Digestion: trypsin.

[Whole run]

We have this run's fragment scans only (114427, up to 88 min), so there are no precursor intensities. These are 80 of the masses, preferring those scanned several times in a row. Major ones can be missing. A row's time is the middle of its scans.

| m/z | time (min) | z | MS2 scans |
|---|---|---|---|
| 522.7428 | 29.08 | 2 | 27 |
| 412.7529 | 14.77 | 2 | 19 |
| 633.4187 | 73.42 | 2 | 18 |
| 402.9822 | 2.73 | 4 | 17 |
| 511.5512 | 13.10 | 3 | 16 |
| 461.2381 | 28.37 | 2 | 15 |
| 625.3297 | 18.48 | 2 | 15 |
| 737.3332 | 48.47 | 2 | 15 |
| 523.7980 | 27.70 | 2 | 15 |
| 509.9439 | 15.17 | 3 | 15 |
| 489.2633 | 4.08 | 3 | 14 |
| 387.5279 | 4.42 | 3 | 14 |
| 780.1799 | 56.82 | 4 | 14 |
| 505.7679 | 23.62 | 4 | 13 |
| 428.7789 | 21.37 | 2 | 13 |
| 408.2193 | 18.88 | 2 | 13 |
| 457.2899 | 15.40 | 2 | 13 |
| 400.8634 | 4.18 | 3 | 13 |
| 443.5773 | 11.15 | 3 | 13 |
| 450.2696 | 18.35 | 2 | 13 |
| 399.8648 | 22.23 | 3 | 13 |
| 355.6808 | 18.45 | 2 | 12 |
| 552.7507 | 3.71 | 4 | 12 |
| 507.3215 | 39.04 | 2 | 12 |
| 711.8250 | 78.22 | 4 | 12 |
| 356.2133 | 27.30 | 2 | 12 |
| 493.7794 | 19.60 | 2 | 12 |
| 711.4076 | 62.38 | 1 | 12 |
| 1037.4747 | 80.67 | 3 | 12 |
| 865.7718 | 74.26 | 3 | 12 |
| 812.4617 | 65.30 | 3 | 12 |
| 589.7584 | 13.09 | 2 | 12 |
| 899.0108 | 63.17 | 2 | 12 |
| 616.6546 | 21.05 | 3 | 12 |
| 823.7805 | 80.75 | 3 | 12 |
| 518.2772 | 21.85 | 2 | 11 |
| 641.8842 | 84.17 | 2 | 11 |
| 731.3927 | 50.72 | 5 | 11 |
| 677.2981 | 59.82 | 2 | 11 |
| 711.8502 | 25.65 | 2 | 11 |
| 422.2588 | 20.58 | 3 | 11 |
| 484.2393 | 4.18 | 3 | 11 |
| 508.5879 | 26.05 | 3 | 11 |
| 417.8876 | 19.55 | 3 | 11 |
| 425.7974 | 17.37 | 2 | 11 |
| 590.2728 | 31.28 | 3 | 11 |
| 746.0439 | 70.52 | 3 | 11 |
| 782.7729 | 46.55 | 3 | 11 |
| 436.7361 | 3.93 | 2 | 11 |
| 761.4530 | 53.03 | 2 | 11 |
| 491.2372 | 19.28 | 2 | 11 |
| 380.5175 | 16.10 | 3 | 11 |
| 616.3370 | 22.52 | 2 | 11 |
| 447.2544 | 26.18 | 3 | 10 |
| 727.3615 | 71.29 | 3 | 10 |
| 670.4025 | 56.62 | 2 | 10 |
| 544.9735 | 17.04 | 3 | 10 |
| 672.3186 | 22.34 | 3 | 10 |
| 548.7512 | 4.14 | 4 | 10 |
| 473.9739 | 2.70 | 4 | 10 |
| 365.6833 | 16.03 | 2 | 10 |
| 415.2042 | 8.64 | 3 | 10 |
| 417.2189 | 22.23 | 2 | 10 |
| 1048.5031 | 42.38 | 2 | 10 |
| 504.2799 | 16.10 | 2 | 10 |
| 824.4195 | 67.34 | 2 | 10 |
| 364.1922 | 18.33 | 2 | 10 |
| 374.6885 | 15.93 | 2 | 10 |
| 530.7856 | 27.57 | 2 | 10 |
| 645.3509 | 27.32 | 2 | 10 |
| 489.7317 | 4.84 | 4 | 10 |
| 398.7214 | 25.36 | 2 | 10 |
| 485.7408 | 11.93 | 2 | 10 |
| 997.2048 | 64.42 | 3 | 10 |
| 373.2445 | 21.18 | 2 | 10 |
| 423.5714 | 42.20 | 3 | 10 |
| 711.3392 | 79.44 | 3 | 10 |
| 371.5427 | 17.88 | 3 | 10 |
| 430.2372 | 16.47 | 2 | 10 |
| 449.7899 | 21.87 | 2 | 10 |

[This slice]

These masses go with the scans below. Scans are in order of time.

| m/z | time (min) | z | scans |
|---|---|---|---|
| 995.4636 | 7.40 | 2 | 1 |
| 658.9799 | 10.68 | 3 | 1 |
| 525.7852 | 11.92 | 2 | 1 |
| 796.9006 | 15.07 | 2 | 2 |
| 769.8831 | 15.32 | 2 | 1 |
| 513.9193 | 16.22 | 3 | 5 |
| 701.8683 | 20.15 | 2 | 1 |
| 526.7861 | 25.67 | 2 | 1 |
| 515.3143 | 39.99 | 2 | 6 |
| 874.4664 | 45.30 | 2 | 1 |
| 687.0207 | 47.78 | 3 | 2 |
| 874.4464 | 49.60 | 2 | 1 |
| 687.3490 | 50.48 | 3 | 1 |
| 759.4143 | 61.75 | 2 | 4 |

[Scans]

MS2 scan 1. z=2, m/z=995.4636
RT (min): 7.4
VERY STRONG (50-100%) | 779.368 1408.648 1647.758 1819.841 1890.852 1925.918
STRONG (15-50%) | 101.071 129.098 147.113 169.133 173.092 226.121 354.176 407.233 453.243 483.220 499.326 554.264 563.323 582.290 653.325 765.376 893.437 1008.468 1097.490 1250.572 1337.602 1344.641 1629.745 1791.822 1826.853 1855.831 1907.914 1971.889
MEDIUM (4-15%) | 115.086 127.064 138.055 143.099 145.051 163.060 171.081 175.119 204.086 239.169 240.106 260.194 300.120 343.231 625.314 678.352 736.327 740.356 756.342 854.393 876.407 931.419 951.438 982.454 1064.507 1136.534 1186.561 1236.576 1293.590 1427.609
Fragment matches:
ion	m/z
Q immonium	101.071
y1+	147.113
a2+	169.133
internal PQ	226.121
y2+	260.194
internal PQQ	354.176
y3+	407.233
b4+	453.243
internal PQQE	483.220
y5-CH4SO+	499.326
y5+	563.323
b5+	582.290
b6+	653.325
y6+	678.352
b7+	740.356
y7+	765.376
b8+	854.393
y8-NH3+	876.407
y8+	893.437
b9+	982.454
y9+	1008.468
b10+	1097.490
y10+	1136.534
y11+	1250.572
y12+	1337.602
y13-CH4SO+	1344.641
y13+	1408.648
b13+	1427.609
y15-H2O+	1647.758
y17-CH4SO+	1826.853
y17+	1890.852
Candidates, best first:
1. VPQQEASNQDQSDGVM[+15.9949]IK | 99%

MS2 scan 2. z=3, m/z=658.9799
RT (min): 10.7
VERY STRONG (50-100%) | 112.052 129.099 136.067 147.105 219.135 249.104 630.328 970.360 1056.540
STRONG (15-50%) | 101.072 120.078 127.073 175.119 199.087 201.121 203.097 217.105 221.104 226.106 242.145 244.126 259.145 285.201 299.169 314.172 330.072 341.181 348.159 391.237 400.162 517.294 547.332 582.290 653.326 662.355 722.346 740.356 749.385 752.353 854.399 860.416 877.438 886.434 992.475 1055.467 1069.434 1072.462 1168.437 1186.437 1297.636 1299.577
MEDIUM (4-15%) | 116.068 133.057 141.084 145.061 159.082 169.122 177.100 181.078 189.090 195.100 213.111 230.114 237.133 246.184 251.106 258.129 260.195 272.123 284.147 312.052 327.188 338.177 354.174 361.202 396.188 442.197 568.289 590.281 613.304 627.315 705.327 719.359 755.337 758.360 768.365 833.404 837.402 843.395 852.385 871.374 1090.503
Fragment matches:
ion	m/z
Q immonium	101.072
y2+	260.195
y3+	391.237
y5+	547.332
b5+	582.290
b6+	653.326
y6+	662.355
b7-H2O+	722.346
b7+	740.356
y7+	749.385
b8+	854.399
y8-NH3+	860.416
y8+	877.438
y9+	992.475
Candidates, best first:
1. VPQQEASNQDQSDGVMIK via the M+1 peak | 90%

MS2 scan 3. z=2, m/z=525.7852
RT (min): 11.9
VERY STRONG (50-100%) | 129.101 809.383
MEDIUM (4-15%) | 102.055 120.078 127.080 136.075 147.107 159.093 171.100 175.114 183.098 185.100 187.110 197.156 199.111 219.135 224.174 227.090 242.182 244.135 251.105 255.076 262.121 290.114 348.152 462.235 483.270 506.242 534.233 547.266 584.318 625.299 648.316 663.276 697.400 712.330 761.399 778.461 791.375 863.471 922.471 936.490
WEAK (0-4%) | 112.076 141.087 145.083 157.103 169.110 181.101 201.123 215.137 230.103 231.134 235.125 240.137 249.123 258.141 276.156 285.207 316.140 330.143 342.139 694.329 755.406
Fragment matches:
ion	m/z
E immonium	102.055
y1-H2O+	129.101
Y immonium	136.075
W immonium	159.093
b2-H2O+	224.174
y2+	276.156
y5-NH3++	348.152
y3+	462.235
internal PSYW	534.233
y4+	625.299
internal PSYWE	663.276
y5+	712.330
y6-H2O+	791.375
y6+	809.383
y7+	922.471
Candidates, best first:
1. KLPSYWEK | 99%

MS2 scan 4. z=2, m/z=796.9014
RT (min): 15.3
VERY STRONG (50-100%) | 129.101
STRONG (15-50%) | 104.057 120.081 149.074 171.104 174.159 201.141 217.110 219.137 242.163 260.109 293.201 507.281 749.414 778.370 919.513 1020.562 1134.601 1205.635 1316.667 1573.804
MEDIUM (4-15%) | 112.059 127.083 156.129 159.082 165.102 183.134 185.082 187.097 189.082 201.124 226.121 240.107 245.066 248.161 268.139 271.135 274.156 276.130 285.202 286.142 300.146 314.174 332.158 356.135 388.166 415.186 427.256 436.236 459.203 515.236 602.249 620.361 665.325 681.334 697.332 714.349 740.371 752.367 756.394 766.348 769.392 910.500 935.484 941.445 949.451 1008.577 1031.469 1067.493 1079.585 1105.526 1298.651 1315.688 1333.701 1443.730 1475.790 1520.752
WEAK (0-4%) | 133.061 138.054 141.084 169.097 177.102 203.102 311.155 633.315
Fragment matches:
ion	m/z
y2+	248.161
b2+	260.109
internal EIA	314.174
b3+	388.166
internal IEIA	427.256
y4+	436.236
b4+	459.203
y5+	507.281
y6+	620.361
y7+	749.414
y9+	919.513
y10+	1020.562
y11+	1134.601
y12+	1205.635
y13-H2O+	1315.688
y13-NH3+	1316.667
y13+	1333.701
y14-H2O+	1443.730
Candidates, best first:
1. MQQANTGIEIASTTK | 99%

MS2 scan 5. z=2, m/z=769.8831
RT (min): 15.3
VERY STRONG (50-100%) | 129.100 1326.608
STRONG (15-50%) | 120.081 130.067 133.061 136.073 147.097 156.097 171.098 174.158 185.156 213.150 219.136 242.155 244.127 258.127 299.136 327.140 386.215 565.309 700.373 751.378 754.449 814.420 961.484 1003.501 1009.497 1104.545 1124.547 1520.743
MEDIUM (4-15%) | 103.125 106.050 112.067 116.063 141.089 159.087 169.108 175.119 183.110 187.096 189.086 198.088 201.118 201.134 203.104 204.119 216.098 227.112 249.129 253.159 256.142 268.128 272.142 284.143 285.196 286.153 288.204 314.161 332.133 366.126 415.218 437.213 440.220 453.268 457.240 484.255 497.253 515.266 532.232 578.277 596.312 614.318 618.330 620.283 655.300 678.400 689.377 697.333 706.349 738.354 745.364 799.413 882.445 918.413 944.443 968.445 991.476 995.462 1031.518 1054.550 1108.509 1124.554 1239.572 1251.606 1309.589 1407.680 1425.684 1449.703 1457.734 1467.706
Fragment matches:
ion	m/z
F immonium	120.081
Y immonium	136.073
y1+	175.119
internal SDY	366.126
y3+	386.215
b4+	415.218
y4-H2O+	497.253
b5+	578.277
y10++	620.283
y11-NH3++	655.300
y6+	700.373
y7+	814.420
y8+	961.484
y9+	1124.547
y10+	1239.572
y11-NH3+	1309.589
y11+	1326.608
y12-H2O+	1407.680
y12+	1425.684
Candidates, best first:
1. LVSDYFNGKEPNR | 99%

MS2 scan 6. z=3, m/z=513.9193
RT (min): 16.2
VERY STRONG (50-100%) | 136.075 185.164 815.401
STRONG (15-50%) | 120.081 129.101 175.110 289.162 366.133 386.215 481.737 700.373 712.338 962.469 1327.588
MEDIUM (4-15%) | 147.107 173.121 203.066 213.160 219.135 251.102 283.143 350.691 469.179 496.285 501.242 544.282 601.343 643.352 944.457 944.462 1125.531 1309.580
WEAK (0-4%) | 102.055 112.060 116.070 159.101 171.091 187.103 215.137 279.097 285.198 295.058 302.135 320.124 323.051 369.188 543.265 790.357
Relative to scan 5, the neutral mass is about 0.98 Da heavier. Shared peaks include that scan's y3+ and y6+. Moved by the same mass: scan 5's y7+ to 815.401, y8+ to 962.469, y9+ to 1125.531, y11+ to 1327.588.
Fragment matches:
ion	m/z
E immonium	102.055
F immonium	120.081
Y immonium	136.075
a2+	185.164
internal SD	203.066
b2+	213.160
internal DY-CO	251.102
internal DY	279.097
y2+	289.162
internal VSD	302.135
internal FN[+0.9840]G	320.124
y6++	350.691
y3-NH3+	369.188
y3+	386.215
y8++	481.737
y5+	643.352
y6+	700.373
y7+	815.401
y8-H2O+	944.457
y8+	962.469
y9+	1125.531
y11-H2O+	1309.580
y11+	1327.588
Candidates, best first:
1. LVSDYFN[+0.9840]GKEPNR | 99%

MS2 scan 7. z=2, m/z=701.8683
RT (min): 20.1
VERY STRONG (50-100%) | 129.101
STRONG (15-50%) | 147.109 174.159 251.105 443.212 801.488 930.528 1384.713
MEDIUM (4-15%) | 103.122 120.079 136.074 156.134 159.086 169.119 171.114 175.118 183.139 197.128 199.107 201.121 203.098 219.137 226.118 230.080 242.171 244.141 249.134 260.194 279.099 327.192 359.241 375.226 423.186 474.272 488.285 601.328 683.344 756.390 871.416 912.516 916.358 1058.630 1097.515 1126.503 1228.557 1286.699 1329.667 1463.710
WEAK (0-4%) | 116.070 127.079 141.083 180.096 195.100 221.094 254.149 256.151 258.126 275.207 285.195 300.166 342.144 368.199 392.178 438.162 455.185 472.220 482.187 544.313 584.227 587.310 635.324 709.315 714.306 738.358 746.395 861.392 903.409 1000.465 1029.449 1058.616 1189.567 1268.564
Fragment matches:
ion	m/z
y1+	175.118
b2+	230.080
y3+	359.241
b7-H2O++	392.178
b4-NH3+	455.185
b4+	472.220
y4+	488.285
b5-NH3+	584.227
y7+	801.488
y8-H2O+	912.516
y8+	930.528
y9+	1058.616
b10-NH3+	1097.515
y11+	1286.699
Candidates, best first:
1. DNNKETVIEALR via the M+1 peak | 95%

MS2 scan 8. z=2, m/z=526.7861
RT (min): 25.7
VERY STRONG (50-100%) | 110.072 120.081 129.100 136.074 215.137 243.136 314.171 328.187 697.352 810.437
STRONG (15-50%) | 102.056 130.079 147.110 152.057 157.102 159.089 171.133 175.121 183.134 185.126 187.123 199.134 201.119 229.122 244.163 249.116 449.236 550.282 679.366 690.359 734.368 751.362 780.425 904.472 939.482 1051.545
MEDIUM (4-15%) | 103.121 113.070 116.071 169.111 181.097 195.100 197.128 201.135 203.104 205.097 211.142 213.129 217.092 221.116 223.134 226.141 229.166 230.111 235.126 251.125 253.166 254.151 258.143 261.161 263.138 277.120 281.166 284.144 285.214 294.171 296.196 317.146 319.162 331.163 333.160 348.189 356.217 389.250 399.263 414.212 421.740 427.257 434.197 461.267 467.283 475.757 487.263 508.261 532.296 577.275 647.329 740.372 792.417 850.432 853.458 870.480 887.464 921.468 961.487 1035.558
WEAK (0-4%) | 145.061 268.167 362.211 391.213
Fragment matches:
ion	m/z
E immonium	102.056
F immonium	120.081
y1+	147.110
a2+	215.137
b2+	243.136
internal TTN	317.146
y3-NH3+	331.163
y3+	348.189
b3+	356.217
internal LFT	362.211
y4+	449.236
y5+	550.282
y6+	697.352
y7-H2O+	792.417
y7+	810.437
y8-H2O+	921.468
y8+	939.482
Candidates, best first:
1. IELFTTNSK | 90%
2. LELFTTNSK | 10%

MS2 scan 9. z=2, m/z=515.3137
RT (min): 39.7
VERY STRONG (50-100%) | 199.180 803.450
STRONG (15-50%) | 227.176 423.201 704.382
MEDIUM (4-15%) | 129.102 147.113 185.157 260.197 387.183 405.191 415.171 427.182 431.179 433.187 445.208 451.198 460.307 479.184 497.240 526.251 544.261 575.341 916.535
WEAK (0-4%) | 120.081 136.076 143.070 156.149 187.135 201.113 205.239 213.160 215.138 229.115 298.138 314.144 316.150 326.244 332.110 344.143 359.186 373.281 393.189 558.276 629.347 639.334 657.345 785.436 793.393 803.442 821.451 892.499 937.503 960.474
Fragment matches:
ion	m/z
y1-H2O+	129.102
y1+	147.113
a2+	199.180
internal IV	213.160
b2+	227.176
y2+	260.197
internal DSL-H2O	298.138
internal DSL	316.150
b3+	326.244
internal EDS	332.110
internal VED	344.143
y3+	373.281
internal VEDS	431.179
y5+	575.341
a6+	629.347
b6-H2O+	639.334
b6+	657.345
y6+	704.382
y7-H2O+	785.436
y7+	803.450
y8+	916.535
Candidates, best first:
1. LIVEDSLLK | 99%

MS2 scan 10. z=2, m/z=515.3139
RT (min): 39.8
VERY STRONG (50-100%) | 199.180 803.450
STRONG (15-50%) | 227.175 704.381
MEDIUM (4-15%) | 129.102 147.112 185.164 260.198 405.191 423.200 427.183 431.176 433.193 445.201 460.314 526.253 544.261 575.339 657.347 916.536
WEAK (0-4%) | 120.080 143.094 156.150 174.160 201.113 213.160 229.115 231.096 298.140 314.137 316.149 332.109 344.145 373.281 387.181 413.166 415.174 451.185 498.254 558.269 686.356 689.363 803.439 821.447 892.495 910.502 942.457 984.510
The same precursor as scan 9 and at about the same time. Shared peaks include scan 9's b6+, y1+, y2+, y3+, y5+, y6+, y7+ and y8+.
Fragment matches:
ion	m/z
y1-H2O+	129.102
y1+	147.112
internal IV-CO	185.164
a2+	199.180
internal IV	213.160
b2+	227.175
y2+	260.198
internal DSL-H2O	298.140
internal DSL	316.149
internal EDS	332.109
internal VED	344.145
y3+	373.281
internal VEDS	431.176
y4+	460.314
y5+	575.339
b6+	657.347
y6+	704.381
y7+	803.450
y8+	916.536
Candidates, best first:
1. LIVEDSLLK | 99%

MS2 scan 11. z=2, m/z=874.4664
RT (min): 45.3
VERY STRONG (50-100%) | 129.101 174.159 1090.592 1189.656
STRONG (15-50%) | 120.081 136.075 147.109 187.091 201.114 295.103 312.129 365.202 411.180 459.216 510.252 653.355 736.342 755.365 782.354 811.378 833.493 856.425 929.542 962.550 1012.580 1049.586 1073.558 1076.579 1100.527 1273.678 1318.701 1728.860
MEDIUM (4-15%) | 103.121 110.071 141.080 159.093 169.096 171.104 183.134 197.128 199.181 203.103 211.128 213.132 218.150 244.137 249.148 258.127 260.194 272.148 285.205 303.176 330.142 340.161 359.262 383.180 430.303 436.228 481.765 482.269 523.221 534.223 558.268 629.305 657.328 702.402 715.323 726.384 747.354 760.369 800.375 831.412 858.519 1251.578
Fragment matches:
ion	m/z
F immonium	120.081
y1-H2O+	129.101
y2+	260.194
b4-H2O+	312.129
b4+	330.142
y3+	359.262
y4+	430.303
y9++	481.765
y9++ isotope	482.269
b7+	657.328
y8+	833.493
y9+	962.550
y10-NH3+	1073.558
y10+	1090.592
y11+	1189.656
y12+	1318.701
Candidates, best first:
1. ANGSVEVQEANFAAVLK via the M+1 peak | 90%

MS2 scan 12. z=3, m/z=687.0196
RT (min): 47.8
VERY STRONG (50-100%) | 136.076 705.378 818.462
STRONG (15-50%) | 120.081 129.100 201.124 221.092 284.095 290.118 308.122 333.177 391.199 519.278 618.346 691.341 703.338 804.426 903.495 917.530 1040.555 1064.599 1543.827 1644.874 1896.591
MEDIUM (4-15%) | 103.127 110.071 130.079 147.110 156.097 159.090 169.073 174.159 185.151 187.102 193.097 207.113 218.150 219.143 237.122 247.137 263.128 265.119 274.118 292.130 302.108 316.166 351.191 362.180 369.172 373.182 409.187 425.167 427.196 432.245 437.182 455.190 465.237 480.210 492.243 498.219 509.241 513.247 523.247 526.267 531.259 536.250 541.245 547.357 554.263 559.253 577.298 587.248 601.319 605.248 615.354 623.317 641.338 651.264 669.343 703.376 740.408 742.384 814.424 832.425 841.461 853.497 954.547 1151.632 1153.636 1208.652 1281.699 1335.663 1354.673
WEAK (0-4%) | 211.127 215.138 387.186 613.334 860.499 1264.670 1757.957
Fragment matches:
ion	m/z
H immonium	110.071
F immonium	120.081
Y immonium	136.076
internal GDLT	387.186
internal YVQ	391.199
internal TYVQ	492.243
b5-H2O+	498.219
y6+	691.341
y7+	804.426
y14-NH3++	814.424
y8+	903.495
y9+	1040.555
y10+	1153.636
y11-NH3+	1264.670
y11+	1281.699
y13+	1543.827
y14+	1644.874
y15+	1757.957
Candidates, best first:
1. EGDLTYVQIHVLPENGFK | 99%

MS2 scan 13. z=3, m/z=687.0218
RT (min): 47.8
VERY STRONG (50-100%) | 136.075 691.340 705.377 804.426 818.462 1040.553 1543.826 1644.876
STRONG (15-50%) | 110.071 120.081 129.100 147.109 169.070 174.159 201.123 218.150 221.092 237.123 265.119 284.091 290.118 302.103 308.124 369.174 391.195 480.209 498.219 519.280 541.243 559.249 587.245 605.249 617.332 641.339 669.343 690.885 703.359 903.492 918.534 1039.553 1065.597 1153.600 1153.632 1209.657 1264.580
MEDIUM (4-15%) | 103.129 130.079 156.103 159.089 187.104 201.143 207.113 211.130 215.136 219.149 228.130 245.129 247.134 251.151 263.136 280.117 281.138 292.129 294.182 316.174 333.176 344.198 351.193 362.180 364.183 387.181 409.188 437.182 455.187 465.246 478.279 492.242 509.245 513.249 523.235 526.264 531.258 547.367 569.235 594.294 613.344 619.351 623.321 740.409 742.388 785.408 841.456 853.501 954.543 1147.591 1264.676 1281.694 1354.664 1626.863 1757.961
The same precursor as scan 12 and at about the same time. Shared peaks include scan 12's y7+, y8+, y9+, y10+, y11+, y13+, y14+ and y15+.
Fragment matches:
ion	m/z
H immonium	110.071
F immonium	120.081
Y immonium	136.075
b3-H2O+	284.091
y2+	294.182
internal YVQ	391.195
y4+	465.246
internal VQIH	478.279
internal TYVQ	492.242
b5-H2O+	498.219
y5+	594.294
y12++	690.885
y6+	691.340
y7+	804.426
y8+	903.492
y9+	1040.553
y10+	1153.632
y11-NH3+	1264.676
y11+	1281.694
y13+	1543.826
y14-H2O+	1626.863
y14+	1644.876
y15+	1757.961
Candidates, best first:
1. EGDLTYVQIHVLPENGFK | 99%

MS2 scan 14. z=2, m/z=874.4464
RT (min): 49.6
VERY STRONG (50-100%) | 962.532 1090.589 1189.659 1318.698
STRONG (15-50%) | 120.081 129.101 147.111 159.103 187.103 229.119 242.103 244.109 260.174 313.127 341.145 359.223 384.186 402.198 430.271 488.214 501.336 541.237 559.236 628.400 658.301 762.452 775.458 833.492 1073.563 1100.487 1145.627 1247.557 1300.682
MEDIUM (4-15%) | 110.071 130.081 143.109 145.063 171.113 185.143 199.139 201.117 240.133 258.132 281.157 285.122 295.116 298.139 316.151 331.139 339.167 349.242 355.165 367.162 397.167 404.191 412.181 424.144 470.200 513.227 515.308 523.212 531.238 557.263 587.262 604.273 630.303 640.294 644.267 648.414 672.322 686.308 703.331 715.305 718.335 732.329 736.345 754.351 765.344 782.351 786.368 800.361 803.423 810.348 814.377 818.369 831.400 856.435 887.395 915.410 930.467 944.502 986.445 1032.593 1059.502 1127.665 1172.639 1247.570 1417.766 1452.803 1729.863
Fragment matches:
ion	m/z
F immonium	120.081
y1+	147.111
internal AV	171.113
internal VE	229.119
internal SVE-H2O	298.139
internal SVE	316.151
internal ANFA	404.191
b5-H2O+	412.181
y5+	501.336
a6+	531.238
b6+	559.236
b7-H2O+	640.294
y6+	648.414
b7+	658.301
y7+	762.452
b8+	786.368
y8+	833.492
b9+	915.410
y9+	962.532
b10+	986.445
y10-NH3+	1073.563
y10+	1090.589
b11+	1100.487
y11-NH3+	1172.639
y11+	1189.659
b12+	1247.557
y12-H2O+	1300.682
y12+	1318.698
y13+	1417.766
Candidates, best first:
1. AN[+0.9840]GSVEVQEANFAAVLK | 98%

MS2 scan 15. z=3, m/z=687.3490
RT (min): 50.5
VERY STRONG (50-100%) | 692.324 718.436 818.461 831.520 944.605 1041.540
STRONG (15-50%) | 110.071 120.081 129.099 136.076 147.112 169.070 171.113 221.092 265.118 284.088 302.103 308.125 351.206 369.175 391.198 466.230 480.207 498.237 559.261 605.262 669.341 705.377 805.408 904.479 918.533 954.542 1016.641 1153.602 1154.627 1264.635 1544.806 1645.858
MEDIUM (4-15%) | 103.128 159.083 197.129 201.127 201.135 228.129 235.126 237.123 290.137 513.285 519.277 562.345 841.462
Compared with scan 13, this peptide measures about 0.98 Da heavier. Shifted by that mass: that scan's y4+ to 466.230, y6+ to 692.324, y7+ to 805.408, y8+ to 904.479, y9+ to 1041.540.
Fragment matches:
ion	m/z
H immonium	110.071
F immonium	120.081
Y immonium	136.076
y1+	147.112
internal TY-CO	237.123
internal TY	265.118
b3-H2O+	284.088
b3+	302.103
y3+	351.206
internal YVQ	391.198
y4+	466.230
y6+	692.324
y7+	805.408
y8+	904.479
y9+	1041.540
y10+	1154.627
y13+	1544.806
y14+	1645.858
Candidates, best first:
1. EGDLTYVQIHVLPEN[+0.9840]GFK | 98%

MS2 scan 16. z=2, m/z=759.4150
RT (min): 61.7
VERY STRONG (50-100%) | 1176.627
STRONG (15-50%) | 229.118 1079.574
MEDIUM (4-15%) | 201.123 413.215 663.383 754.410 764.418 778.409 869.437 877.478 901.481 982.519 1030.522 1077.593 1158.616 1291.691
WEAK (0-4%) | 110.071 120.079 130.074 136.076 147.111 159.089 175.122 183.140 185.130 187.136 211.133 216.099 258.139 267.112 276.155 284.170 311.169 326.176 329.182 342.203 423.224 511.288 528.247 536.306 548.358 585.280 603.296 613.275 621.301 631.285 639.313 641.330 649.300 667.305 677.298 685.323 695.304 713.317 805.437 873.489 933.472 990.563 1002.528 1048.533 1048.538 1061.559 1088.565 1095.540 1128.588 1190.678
Fragment matches:
ion	m/z
H immonium	110.071
y1+	147.111
a2+	201.123
b2+	229.118
y2+	276.155
b3+	342.203
y3+	413.215
internal PPLD	423.224
y4+	528.247
b5+	536.306
y5+	641.330
y6+	754.410
b7+	764.418
y7+	869.437
y8+	982.519
y9-H2O+	1061.559
y9+	1079.574
y10-H2O+	1158.616
y10+	1176.627
Candidates, best first:
1. DLIPPLDILDHEK | 99%

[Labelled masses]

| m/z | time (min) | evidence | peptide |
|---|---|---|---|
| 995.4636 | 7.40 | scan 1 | VPQQEASNQDQSDGVM[+15.9949]IK |
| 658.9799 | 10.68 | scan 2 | VPQQEASNQDQSDGVMIK via the M+1 peak |
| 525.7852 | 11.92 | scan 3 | KLPSYWEK |
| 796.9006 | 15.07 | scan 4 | MQQANTGIEIASTTK |
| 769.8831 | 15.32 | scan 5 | LVSDYFNGKEPNR |
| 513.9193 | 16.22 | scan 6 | LVSDYFN[+0.9840]GKEPNR |
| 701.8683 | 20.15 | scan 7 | DNNKETVIEALR via the M+1 peak |
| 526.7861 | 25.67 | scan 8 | IELFTTNSK |
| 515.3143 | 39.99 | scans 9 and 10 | LIVEDSLLK |
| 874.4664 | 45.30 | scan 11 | ANGSVEVQEANFAAVLK via the M+1 peak |
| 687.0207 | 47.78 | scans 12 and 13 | EGDLTYVQIHVLPENGFK |
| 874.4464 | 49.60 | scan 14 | AN[+0.9840]GSVEVQEANFAAVLK |
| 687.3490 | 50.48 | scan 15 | EGDLTYVQIHVLPEN[+0.9840]GFK |
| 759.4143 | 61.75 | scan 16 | DLIPPLDILDHEK |